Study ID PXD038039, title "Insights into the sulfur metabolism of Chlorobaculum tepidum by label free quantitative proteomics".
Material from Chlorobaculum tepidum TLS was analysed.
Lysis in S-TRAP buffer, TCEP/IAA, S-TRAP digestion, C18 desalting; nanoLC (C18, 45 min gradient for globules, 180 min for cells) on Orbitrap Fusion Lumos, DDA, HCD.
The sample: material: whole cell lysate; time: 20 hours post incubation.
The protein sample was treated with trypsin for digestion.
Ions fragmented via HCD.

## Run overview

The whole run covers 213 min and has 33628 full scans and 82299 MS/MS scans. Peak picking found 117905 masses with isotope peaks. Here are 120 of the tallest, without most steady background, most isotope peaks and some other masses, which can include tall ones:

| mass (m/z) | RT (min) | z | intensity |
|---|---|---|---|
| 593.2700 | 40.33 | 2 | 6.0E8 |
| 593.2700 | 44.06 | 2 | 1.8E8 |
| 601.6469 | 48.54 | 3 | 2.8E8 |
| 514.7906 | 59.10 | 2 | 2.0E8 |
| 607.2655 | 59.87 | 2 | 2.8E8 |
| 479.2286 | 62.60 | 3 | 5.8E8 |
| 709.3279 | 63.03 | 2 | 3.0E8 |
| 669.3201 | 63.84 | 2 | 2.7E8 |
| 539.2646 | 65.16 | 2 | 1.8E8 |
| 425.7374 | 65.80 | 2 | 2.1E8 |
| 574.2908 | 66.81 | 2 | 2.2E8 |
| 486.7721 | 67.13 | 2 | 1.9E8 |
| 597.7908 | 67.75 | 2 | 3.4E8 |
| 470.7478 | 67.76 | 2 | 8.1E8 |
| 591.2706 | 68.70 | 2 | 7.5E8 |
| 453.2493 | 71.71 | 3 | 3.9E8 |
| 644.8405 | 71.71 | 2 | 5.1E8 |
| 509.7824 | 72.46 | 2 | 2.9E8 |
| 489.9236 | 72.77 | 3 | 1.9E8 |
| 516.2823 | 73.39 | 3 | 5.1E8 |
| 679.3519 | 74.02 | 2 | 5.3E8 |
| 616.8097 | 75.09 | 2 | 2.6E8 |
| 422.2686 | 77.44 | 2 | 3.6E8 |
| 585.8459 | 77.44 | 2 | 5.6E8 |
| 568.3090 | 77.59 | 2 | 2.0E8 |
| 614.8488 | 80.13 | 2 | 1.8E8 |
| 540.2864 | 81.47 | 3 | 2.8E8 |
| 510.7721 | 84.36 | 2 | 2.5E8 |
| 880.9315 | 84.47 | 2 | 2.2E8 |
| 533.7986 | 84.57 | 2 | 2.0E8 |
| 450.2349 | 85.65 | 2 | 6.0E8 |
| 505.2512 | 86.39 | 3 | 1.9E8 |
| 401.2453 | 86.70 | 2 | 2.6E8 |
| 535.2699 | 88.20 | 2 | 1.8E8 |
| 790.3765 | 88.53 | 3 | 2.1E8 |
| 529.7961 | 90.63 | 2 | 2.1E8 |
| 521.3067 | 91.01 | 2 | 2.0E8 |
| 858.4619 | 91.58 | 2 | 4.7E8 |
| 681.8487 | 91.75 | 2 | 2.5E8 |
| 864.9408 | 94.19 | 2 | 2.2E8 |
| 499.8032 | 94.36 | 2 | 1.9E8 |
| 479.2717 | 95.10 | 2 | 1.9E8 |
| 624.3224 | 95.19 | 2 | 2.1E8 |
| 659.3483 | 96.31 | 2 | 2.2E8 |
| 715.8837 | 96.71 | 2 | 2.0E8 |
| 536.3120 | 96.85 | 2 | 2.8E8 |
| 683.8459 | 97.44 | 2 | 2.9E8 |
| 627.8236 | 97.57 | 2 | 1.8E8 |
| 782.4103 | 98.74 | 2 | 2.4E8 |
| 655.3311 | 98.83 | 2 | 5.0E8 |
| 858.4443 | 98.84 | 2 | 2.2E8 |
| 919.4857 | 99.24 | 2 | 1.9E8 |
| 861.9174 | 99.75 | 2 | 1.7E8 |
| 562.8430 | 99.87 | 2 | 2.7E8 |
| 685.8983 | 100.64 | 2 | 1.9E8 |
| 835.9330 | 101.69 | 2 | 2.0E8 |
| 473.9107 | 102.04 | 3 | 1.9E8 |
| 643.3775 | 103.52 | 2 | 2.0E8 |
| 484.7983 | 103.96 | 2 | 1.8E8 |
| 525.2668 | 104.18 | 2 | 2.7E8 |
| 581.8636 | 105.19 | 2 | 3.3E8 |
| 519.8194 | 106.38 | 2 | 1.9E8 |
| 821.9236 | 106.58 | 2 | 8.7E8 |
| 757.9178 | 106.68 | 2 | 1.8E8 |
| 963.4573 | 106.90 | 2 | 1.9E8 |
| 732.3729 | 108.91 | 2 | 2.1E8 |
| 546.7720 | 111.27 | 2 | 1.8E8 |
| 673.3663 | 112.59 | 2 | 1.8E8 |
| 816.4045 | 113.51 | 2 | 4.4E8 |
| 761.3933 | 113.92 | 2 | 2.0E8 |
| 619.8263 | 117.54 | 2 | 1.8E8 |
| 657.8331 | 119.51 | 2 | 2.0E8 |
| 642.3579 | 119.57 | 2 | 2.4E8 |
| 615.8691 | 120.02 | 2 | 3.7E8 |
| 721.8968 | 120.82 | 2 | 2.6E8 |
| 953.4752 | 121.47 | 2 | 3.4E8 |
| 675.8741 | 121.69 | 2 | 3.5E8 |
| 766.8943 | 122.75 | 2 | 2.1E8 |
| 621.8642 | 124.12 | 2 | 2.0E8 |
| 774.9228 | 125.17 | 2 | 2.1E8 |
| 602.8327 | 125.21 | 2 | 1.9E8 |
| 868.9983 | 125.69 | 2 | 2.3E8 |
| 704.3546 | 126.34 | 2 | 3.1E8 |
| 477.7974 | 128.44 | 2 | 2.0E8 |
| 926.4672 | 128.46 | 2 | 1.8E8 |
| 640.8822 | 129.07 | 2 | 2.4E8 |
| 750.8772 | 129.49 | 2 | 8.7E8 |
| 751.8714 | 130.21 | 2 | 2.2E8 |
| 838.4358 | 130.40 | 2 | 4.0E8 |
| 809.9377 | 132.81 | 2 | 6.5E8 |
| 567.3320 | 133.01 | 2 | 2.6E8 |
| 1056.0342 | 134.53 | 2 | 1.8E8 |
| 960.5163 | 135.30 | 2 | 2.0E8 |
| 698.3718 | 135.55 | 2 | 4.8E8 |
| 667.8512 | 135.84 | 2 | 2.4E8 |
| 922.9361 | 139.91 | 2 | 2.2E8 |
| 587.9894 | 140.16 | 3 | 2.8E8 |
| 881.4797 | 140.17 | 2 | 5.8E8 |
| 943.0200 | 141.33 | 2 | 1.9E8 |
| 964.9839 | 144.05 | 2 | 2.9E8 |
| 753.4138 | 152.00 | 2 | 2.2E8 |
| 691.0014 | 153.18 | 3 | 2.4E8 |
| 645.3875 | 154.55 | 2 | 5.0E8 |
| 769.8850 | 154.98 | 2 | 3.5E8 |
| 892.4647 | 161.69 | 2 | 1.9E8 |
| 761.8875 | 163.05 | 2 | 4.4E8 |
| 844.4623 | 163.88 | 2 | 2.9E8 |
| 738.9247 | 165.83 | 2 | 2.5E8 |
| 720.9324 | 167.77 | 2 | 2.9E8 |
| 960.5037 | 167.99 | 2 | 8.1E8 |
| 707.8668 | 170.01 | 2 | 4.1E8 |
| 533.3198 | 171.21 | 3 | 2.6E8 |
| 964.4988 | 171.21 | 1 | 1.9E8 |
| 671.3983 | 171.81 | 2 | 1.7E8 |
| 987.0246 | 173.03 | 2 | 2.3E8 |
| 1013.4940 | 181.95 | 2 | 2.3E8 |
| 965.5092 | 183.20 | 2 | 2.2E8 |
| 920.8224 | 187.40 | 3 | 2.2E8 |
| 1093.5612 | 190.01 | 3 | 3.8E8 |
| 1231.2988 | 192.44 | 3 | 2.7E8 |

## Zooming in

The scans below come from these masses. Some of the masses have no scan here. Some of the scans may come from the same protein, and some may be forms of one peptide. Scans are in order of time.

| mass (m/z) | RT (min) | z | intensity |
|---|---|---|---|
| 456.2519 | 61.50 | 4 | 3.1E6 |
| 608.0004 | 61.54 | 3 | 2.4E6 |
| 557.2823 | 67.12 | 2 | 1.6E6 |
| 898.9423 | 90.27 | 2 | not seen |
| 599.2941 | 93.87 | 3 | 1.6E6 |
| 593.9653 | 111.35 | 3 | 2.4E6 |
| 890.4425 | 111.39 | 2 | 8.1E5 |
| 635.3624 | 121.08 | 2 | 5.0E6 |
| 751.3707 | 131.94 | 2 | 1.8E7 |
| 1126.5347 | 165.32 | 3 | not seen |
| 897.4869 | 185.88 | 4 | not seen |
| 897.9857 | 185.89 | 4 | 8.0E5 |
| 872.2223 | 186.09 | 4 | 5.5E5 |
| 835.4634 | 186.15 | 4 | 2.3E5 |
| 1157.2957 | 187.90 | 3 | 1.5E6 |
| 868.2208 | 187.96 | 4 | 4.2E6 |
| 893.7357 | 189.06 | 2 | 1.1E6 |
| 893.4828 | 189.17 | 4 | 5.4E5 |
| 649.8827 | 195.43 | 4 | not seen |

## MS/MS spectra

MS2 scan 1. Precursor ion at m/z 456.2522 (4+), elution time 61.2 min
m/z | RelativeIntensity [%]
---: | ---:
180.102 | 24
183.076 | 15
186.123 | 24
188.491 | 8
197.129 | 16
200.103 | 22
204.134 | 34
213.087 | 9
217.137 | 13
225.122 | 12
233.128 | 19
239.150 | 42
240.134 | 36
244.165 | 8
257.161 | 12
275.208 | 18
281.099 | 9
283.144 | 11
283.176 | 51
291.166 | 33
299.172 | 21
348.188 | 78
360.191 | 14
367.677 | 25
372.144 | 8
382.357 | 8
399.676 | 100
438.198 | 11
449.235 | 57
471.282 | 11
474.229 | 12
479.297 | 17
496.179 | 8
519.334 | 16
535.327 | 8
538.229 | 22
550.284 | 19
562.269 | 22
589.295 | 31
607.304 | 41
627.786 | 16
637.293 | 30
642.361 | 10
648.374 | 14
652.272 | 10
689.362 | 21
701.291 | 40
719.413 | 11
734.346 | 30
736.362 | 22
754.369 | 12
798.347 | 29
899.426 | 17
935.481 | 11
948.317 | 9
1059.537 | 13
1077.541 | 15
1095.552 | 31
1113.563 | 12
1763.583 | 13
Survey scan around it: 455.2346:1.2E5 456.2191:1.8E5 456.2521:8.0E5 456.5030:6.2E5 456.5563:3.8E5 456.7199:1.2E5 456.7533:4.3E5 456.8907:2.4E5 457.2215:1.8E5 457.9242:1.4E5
Matched peaks:
- 348.188: y4
- 449.235: y5
- 283.176: internal KPG
- 607.304: y7
- 204.134: y2
- 291.166: y3
- 1095.552: y11-H2O
- 589.295: y7-H2O
- 186.123: y2-H2O
- 736.362: y8-H2O
- 299.172: b3
- 689.362: y14-H2O(2+)
- 550.284: y6
- 899.426: y9-H2O
- 479.297: internal PGKPV
- 360.191: internal PVY
- 1113.563: y11
- 225.122: y5(2+)
- 754.369: y8
- 642.361: internal PGKPVY
Call: VAQKPGKPVYFGTTGSGK
Estimated confidence: firm, 99%

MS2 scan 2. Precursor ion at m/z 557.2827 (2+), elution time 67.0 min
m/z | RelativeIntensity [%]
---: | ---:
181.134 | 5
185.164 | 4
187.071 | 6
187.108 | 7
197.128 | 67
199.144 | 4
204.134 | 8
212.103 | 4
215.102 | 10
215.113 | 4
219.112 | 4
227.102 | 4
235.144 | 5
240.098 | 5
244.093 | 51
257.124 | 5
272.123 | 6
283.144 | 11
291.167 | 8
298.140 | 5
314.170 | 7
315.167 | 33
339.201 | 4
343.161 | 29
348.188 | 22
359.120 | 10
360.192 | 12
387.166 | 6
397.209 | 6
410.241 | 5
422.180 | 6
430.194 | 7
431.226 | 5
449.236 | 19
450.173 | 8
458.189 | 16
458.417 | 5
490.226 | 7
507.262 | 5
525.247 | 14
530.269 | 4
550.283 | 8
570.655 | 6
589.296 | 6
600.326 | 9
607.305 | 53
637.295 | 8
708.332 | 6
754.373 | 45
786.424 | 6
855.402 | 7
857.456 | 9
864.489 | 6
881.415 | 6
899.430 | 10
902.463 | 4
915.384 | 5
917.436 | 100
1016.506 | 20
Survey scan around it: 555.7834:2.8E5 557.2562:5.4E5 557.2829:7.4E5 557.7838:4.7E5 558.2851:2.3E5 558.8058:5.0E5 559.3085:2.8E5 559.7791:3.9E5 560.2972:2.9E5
Against scan 1, this peptide measures about 708.43 Da lighter. Recurring here: scan 1's y2, y3, y4, y5, y6, y7 and y8.
Matched peaks:
- 917.436: y9
- 197.128: b2
- 607.305: y7
- 754.373: y8
- 348.188: y4
- 1016.506: y10
- 449.236: y5
- 360.192: b3
- 899.430: y9-H2O
- 204.134: y2
- 550.283: y6
- 291.167: y3
- 187.108: y2-NH3
- 589.296: y7-H2O
- 431.226: y5-H2O
- 507.262: b4
Call: PVYFGTTGSGK
Estimated confidence: firm, 99%

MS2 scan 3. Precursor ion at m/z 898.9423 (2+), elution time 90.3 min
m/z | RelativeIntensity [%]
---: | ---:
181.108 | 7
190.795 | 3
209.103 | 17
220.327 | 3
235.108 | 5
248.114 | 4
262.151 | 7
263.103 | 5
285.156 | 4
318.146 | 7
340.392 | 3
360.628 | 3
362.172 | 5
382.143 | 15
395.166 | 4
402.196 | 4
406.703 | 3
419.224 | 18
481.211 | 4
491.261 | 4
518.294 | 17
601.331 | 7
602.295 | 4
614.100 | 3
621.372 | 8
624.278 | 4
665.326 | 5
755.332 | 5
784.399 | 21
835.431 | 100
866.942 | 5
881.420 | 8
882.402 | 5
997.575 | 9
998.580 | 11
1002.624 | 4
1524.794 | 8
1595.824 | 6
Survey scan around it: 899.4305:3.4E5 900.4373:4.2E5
Matched peaks:
- 209.103: b2
- 998.580: y11 M+1
- 997.575: y11
- 181.108: a2
- 395.166: b4
- 248.114: b3-H2O
Call: HAGEEM(+15.99)QPGALLAAAGTR via the M+1 peak
Estimated confidence: tentative, 60%

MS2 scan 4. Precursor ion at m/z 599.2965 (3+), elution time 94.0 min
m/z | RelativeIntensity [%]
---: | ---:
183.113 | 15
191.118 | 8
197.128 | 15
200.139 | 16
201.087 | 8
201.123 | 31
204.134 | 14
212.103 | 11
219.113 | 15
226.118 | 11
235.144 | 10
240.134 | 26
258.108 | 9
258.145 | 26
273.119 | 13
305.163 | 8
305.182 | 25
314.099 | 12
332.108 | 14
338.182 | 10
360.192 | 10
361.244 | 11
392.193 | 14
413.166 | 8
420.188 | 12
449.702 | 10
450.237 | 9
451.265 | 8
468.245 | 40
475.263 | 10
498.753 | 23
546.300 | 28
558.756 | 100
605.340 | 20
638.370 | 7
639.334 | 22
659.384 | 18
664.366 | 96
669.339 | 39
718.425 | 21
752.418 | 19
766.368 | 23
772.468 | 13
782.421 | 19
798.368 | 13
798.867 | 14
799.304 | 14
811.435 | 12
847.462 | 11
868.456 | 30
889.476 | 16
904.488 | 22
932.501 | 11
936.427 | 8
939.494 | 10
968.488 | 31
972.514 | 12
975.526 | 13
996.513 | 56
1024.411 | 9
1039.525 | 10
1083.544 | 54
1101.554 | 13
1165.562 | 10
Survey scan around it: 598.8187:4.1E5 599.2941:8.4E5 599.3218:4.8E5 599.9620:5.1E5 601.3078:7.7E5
Matched peaks:
- 546.300: y6
- 659.384: y7
- 799.304: b7
- 772.468: y8
- 475.263: y5
- 1024.411: b10
Call: HAGEEM(+15.99)QPGALLAAAGTR
Estimated confidence: good, 90%
Further peaks fit a co-eluting peptide: ISGAGFPVYTGK (2+, m/z 598.82): b2 201.123, y2 204.134, b3 258.145, y3 305.182, y4 468.245, y6 664.366, y7 811.435, y8 868.456, y9 939.494, y10 996.513, y11 1083.544

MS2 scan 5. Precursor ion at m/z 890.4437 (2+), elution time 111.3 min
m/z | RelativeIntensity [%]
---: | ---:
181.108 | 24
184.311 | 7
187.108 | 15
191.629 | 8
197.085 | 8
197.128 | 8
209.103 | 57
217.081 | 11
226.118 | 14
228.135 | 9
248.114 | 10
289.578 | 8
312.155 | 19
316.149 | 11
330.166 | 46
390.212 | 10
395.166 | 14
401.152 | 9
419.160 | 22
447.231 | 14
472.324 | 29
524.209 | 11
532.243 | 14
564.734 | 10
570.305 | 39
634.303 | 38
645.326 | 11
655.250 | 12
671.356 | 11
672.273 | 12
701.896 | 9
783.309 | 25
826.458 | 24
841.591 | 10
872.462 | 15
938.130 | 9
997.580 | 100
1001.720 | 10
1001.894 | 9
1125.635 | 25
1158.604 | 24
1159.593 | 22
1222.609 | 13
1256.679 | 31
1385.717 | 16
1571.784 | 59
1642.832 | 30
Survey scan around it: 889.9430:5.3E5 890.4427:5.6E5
Matched peaks:
- 997.580: y11
- 1571.784: y16
- 209.103: b2
- 1256.679: y13
- 1642.832: y17
- 783.309: b7
- 1125.635: y12
- 181.108: a2
- 1385.717: y14
- 395.166: b4
- 226.118: internal QP
- 655.250: b6
- 524.209: b5
- 248.114: b3-H2O
Call: HAGEEMQPGALLAAAGTR
Estimated confidence: good, 90%

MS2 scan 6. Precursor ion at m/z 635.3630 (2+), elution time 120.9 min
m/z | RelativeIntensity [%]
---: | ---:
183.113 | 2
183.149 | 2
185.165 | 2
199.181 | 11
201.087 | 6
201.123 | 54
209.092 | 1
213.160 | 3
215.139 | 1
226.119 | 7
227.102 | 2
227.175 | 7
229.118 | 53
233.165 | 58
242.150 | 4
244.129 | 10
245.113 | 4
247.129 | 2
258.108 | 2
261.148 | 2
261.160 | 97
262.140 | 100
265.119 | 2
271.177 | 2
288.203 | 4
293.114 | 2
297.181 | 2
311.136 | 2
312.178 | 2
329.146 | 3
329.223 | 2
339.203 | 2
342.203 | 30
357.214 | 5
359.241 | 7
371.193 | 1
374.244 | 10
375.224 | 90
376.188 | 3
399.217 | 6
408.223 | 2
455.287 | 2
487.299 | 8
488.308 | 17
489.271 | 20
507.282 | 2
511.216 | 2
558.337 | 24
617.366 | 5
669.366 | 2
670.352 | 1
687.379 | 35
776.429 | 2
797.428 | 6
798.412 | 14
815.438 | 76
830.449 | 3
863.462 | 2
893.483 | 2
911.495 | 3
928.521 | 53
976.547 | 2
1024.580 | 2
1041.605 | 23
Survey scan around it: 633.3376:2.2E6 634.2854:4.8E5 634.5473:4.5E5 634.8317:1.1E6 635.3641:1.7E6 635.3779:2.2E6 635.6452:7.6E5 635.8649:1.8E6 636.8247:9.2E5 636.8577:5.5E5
Matched peaks:
- 487.299: y4
- 359.241: y3
- 242.150: b2
- 288.203: y2
- 271.177: y2-NH3
Call: QLRDNRQAIR
Estimated confidence: tentative, 60%

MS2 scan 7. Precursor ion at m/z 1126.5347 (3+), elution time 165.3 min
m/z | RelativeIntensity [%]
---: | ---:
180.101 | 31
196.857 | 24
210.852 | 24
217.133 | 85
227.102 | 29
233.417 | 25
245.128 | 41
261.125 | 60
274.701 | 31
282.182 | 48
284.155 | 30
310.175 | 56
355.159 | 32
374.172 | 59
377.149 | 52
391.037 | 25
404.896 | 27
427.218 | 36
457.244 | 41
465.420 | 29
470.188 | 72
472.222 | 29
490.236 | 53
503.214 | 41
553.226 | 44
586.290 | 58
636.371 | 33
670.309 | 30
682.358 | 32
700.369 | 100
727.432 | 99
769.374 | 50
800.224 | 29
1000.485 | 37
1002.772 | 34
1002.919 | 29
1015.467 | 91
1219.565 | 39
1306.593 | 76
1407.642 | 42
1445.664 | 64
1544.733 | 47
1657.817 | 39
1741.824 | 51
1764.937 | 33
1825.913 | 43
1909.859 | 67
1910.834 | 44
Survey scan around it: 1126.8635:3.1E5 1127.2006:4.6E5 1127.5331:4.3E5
Matched peaks:
- 700.369: b7
- 1015.467: y9
- 1306.593: y12
- 470.188: internal PEGAD
- 1909.859: y17
- 261.125: b2
- 374.172: internal PFE
- 586.290: y4
- 310.175: y2
- 490.236: b5
- 377.149: internal M(+15.99)TGA
- 282.182: internal API
- 1407.642: y13
- 457.244: y3
- 503.214: internal PFEE
- 1219.565: y11
- 636.371: b7-CH4SO
- 682.358: b7-H2O
- 355.159: internal PEGA
- 472.222: b5-H2O
Call: IM(+15.99)TGAPIPEGADTVVPFEETSGFGSDAVEFYK
Estimated confidence: good, 90%

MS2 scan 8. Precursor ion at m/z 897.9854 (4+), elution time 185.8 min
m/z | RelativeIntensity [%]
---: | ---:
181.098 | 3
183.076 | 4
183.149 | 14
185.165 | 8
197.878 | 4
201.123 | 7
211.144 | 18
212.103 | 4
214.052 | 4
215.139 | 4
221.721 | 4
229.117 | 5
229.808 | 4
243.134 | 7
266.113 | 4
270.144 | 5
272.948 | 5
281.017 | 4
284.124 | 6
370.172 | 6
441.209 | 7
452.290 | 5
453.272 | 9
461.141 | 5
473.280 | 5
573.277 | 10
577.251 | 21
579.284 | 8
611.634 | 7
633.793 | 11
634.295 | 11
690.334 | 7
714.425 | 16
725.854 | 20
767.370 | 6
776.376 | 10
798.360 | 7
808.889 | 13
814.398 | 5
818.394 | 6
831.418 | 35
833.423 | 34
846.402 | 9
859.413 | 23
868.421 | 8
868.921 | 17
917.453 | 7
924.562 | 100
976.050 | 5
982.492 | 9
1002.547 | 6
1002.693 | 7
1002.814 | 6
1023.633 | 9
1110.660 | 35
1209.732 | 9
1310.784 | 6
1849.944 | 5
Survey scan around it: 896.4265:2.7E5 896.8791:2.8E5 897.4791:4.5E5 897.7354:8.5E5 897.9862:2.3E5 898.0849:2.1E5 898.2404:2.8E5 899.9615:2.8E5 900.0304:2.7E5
Matched peaks:
- 924.562: y8
- 1110.660: y10
- 577.251: b10(2+)
- 725.854: b13(2+)
- 211.144: internal PL
- 868.921: b16-H2O(2+) M+1
- 714.425: y6
- 183.149: internal PL-CO
- 634.295: b11(2+) M+1
- 633.793: b11(2+)
- 776.376: b14(2+)
- 453.272: internal PLIE
- 1209.732: y11
- 982.492: b18(2+)
- 1023.633: y9
- 868.421: b16-H2O(2+)
- 690.334: b12(2+)
- 243.134: internal EI
- 201.123: internal TV
- 1310.784: y12
- 767.370: b14-H2O(2+)
- 473.280: y4
- 215.139: internal EI-CO
Call: TM(+15.99)TTVHEAHEIIATTTPLIEATVSVPLLQLQGR via the M+2 peak
Estimated confidence: good, 85%

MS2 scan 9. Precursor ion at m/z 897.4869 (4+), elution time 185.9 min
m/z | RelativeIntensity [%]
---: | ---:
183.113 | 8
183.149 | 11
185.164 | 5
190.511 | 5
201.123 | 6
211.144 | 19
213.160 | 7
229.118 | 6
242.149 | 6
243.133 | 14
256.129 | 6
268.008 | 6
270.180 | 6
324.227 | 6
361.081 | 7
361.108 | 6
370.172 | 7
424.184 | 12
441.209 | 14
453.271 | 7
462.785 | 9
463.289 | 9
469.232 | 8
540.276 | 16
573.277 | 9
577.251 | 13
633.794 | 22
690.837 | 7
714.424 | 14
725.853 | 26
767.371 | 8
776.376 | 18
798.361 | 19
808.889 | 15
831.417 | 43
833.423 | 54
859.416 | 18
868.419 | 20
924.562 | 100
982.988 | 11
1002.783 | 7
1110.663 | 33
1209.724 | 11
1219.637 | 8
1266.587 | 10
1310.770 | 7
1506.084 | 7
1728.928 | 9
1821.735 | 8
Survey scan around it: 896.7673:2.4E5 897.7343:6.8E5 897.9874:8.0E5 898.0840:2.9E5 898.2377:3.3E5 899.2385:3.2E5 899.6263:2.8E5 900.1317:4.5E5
Matched peaks:
- 924.562: y8
- 1110.663: y10
- 725.853: b13(2+)
- 633.794: b11(2+)
- 868.419: b16-H2O(2+)
- 211.144: internal PL
- 776.376: b14(2+)
- 714.424: y6
- 243.133: internal EI
- 577.251: b10(2+)
- 183.149: internal PL-CO
- 1209.724: y11
- 1266.587: b11
- 463.289: y8(2+) M+1
- 462.785: y8(2+)
- 767.371: b14-H2O(2+)
- 183.113: internal TV-H2O
- 1310.770: y12
- 453.271: internal PLIE
- 242.149: internal LQ
- 324.227: internal PLI
- 201.123: internal TV
Call: TM(+15.99)TTVHEAHEIIATTTPLIEATVSVPLLQLQGR
Estimated confidence: good, 90%

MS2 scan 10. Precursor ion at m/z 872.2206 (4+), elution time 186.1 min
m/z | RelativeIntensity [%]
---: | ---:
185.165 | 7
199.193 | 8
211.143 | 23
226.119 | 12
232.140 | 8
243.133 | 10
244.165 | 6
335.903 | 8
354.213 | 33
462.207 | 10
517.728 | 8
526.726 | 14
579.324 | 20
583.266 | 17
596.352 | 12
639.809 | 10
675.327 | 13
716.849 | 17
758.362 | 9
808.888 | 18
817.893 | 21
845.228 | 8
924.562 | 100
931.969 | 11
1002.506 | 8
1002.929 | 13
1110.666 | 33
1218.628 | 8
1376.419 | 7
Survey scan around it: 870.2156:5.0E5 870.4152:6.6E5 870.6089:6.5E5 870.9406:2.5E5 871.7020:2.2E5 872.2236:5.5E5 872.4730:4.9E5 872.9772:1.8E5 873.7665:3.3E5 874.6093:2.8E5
Against scan 9, this peptide measures about 101.07 Da lighter. The peaks in common include scan 9's y8 and y10. Shifted by that mass, divided by the ion's charge: that scan's b10(2+) to 526.726 (b9(2+) here), b11(2+) to 583.266 (b10(2+) here), b13(2+) to 675.327 (b12(2+) here).
Matched peaks:
- 924.562: y8
- 1110.666: y10
- 211.143: internal PL
- 817.893: b15-H2O(2+)
- 716.849: b13-H2O(2+)
- 583.266: b10(2+)
- 526.726: b9(2+)
- 675.327: b12(2+)
- 931.969: b17(2+)
- 639.809: b11(2+)
- 462.207: b8(2+)
- 243.133: internal EI
- 232.140: y2
Call: M(+15.99)TTVHEAHEIIATTTPLIEATVSVPLLQLQGR
Estimated confidence: good, 85%

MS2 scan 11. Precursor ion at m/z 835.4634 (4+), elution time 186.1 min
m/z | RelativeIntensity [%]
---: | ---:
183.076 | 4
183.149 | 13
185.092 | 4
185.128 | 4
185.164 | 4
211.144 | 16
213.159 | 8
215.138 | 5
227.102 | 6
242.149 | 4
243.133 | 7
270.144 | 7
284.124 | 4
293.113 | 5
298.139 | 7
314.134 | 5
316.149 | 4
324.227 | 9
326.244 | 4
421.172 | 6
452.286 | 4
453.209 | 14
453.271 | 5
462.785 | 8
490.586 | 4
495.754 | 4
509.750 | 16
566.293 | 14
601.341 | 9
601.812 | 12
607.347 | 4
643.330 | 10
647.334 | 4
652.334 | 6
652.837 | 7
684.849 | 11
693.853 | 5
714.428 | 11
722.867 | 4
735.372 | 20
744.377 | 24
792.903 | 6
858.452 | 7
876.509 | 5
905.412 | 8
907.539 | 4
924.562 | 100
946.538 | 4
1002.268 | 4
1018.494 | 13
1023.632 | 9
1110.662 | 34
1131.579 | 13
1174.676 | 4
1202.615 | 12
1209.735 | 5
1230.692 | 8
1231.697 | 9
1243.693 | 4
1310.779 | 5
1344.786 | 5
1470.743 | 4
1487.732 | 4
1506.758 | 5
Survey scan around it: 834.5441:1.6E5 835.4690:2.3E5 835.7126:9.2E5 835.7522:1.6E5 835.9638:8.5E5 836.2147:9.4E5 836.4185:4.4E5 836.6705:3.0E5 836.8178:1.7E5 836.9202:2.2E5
Against scan 10, this peptide measures about 147.03 Da lighter. Shared peaks include that scan's y8 and y10. Shifted by that mass, divided by the ion's charge: scan 10's b9(2+) to 453.209 (b8(2+) here), b10(2+) to 509.750 (b9(2+) here), b11(2+) to 566.293 (b10(2+) here), b12(2+) to 601.812 (b11(2+) here), b17(2+) to 858.452 (b16(2+) here).
Matched peaks:
- 924.562: y8
- 1110.662: y10
- 744.377: b14-H2O(2+)
- 211.144: internal PL
- 509.750: b9(2+)
- 566.293: b10(2+)
- 453.209: b8(2+)
- 1018.494: b9
- 1131.579: b10
- 183.149: internal PL-CO
- 1202.615: b11
- 601.812: b11(2+)
- 714.428: y6
- 643.330: b12-H2O(2+)
- 601.341: y5
- 1023.632: y9
- 324.227: internal PLI
- 905.412: b8
- 462.785: y8(2+)
- 858.452: b16(2+)
- 243.133: internal EI
- 652.837: b12(2+) M+1
- 652.334: b12(2+)
- 792.903: b15-H2O(2+)
- 1310.779: y12
- 1209.735: y11
- 215.138: internal EI-CO
- 693.853: b13-H2O(2+)
- 453.271: internal PLIE
- 907.539: y8-NH3
- 185.128: internal IA
- 185.092: b2-H2O
- 452.286: internal PLLQ
- 242.149: internal LQ
Call: TTVHEAHEIIATTTPLIEATVSVPLLQLQGR
Estimated confidence: good, 90%

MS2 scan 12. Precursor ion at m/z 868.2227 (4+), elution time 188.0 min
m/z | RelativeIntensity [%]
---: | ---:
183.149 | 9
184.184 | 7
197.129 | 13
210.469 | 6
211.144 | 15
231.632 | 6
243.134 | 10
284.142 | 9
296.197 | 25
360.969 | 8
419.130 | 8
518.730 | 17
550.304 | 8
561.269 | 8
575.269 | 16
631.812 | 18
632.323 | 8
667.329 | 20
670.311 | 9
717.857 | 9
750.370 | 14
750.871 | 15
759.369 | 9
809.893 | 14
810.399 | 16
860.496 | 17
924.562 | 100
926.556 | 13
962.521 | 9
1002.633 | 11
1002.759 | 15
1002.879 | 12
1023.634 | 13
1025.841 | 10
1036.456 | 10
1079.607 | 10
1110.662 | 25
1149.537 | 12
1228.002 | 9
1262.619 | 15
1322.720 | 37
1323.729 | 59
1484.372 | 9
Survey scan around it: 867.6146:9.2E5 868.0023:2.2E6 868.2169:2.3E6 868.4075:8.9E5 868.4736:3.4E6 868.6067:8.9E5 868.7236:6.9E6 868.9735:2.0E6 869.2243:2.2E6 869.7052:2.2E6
Against scan 10, this peptide measures about 15.99 Da lighter. Recurring here: scan 10's y8 and y10. Moved by the same mass, divided by the ion's charge: that scan's b9(2+) to 518.730, b10(2+) to 575.269, b11(2+) to 631.812, b12(2+) to 667.329.
Matched peaks:
- 924.562: y8
- 1110.662: y10
- 667.329: b12(2+)
- 631.812: b11(2+)
- 860.496: y16-NH3(2+)
- 518.730: b9(2+)
- 575.269: b10(2+)
- 810.399: b15-H2O(2+) M+1
- 211.144: internal PL
- 1262.619: b11
- 809.893: b15-H2O(2+)
- 1023.634: y9
- 197.129: internal VP
- 1149.537: b10
- 243.134: internal EI
- 1036.456: b9
- 717.857: b13(2+)
- 759.369: b14-H2O(2+)
- 183.149: internal PL-CO
Call: MTTVHEAHEIIATTTPLIEATVSVPLLQLQGR
Estimated confidence: good, 90%

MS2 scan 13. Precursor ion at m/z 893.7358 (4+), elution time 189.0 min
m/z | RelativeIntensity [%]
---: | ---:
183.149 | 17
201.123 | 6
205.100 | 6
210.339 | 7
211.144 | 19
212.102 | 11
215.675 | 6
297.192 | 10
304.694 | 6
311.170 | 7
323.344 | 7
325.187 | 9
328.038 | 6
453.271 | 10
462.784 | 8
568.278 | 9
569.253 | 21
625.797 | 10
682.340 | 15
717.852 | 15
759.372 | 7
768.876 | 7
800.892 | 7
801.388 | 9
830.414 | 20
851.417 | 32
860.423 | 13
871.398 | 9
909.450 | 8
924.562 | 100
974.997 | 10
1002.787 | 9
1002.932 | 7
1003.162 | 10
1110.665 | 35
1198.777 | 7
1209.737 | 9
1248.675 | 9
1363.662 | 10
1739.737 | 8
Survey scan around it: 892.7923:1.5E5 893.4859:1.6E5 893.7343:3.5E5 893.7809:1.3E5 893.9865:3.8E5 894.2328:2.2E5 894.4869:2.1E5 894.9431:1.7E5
Matched peaks:
- 924.562: y8
- 1110.665: y10
- 569.253: b10(2+)
- 211.144: internal PL
- 183.149: internal PL-CO
- 682.340: b12(2+)
- 717.852: b13(2+)
- 860.423: b16-H2O(2+)
- 1363.662: b12
- 453.271: internal PLIE
- 625.797: b11(2+)
- 871.398: b8
- 1209.737: y11
- 462.784: y8(2+)
- 759.372: b14-H2O(2+)
- 201.123: internal TV
- 205.100: a2
Call: TMTTVHEAHEIIATTTPLIEATVSVPLLQLQGR via the M+1 peak
Estimated confidence: good, 90%

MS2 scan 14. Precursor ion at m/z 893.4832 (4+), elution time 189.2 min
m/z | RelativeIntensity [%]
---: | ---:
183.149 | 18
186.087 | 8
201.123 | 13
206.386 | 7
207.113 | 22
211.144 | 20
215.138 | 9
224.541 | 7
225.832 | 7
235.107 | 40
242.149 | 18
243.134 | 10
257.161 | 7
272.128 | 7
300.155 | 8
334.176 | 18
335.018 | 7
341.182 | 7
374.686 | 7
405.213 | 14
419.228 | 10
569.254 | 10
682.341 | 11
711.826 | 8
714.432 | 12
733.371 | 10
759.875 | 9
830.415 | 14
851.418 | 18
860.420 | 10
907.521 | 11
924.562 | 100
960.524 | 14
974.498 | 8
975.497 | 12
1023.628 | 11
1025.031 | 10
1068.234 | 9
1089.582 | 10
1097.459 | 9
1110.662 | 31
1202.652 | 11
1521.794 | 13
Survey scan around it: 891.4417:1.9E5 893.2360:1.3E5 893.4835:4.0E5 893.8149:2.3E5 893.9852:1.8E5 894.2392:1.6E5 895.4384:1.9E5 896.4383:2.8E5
Compared with scan 9, this peptide measures about 16.01 Da lighter. Shared peaks include scan 9's y6, y8 and y10. Moved by the same mass, divided by the ion's charge: that scan's b10(2+) to 569.254.
Matched peaks:
- 924.562: y8
- 1110.662: y10
- 714.432: y6
- 682.341: b12(2+)
- 1023.628: y9
- 860.420: b16-H2O(2+)
- 569.254: b10(2+)
- 974.498: b18(2+)
- 300.155: internal TTP
Call: TMTTVHEAHEIIATTTPLIEATVSVPLLQLQGR
Estimated confidence: tentative, 60%

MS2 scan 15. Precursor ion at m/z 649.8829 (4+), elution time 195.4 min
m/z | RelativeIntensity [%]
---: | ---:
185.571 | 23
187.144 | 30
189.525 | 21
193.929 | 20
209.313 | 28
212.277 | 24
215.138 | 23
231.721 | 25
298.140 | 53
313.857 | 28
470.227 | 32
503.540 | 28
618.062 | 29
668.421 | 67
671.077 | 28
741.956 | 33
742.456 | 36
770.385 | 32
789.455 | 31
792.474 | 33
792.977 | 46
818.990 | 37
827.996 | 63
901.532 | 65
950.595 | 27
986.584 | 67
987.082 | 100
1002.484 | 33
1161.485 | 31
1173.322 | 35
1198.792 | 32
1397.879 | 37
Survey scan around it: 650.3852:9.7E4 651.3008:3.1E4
Matched peaks:
- 987.082: y18(2+) M+1
- 986.584: y18(2+)
- 668.421: y12(2+)
- 901.532: y16(2+)
- 827.996: y15(2+)
- 298.140: internal PAE
- 792.977: y14(2+) M+1
- 818.990: y15-H2O(2+)
- 742.456: y13(2+) M+1
- 792.474: y14(2+)
- 741.956: y13(2+)
- 187.144: a2
- 215.138: b2
Call: ITPAEIGLFATFGIAVALVRRQPR
Estimated confidence: good, 90%

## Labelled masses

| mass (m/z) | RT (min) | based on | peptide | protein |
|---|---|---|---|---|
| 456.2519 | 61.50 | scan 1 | VAQKPGKPVYFGTTGSGK | moeA |
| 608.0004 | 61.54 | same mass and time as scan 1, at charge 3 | VAQKPGKPVYFGTTGSGK | moeA |
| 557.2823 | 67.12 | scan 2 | PVYFGTTGSGK | moeA |
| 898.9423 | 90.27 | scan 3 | HAGEEM(+15.99)QPGALLAAAGTR via the M+1 peak (uncertain) | moeA, if the peptide is right |
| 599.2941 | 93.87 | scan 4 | HAGEEM(+15.99)QPGALLAAAGTR | moeA |
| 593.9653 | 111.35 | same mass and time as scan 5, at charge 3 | HAGEEMQPGALLAAAGTR | moeA |
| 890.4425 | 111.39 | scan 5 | HAGEEMQPGALLAAAGTR | moeA |
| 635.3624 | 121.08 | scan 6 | QLRDNRQAIR (uncertain) | moeA, if the peptide is right |
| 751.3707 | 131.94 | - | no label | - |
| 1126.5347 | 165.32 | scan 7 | IM(+15.99)TGAPIPEGADTVVPFEETSGFGSDAVEFYK | moeA |
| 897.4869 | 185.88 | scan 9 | TM(+15.99)TTVHEAHEIIATTTPLIEATVSVPLLQLQGR | moeA |
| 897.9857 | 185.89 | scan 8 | TM(+15.99)TTVHEAHEIIATTTPLIEATVSVPLLQLQGR via the M+2 peak | moeA |
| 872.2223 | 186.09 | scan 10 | M(+15.99)TTVHEAHEIIATTTPLIEATVSVPLLQLQGR | moeA |
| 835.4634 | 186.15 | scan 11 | TTVHEAHEIIATTTPLIEATVSVPLLQLQGR | moeA |
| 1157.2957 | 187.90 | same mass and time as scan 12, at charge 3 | MTTVHEAHEIIATTTPLIEATVSVPLLQLQGR | moeA |
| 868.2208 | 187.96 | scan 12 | MTTVHEAHEIIATTTPLIEATVSVPLLQLQGR | moeA |
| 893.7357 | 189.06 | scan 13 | TMTTVHEAHEIIATTTPLIEATVSVPLLQLQGR via the M+1 peak | moeA |
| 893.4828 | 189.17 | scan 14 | TMTTVHEAHEIIATTTPLIEATVSVPLLQLQGR (uncertain) | moeA, if the peptide is right |
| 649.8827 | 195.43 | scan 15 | ITPAEIGLFATFGIAVALVRRQPR | moeA |

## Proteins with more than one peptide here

- Scans 1, 2, 4, 5, 7, 8, 9, 10, 11, 12, 13 and 15: 8 peptides of Molybdopterin molybdenumtransferase (moeA, Q8KCT1). These scans cover residues 18-50, 115-146, 156-197 and 295-312 of its 426 residues. Scans 3, 6 and 14 may belong here too.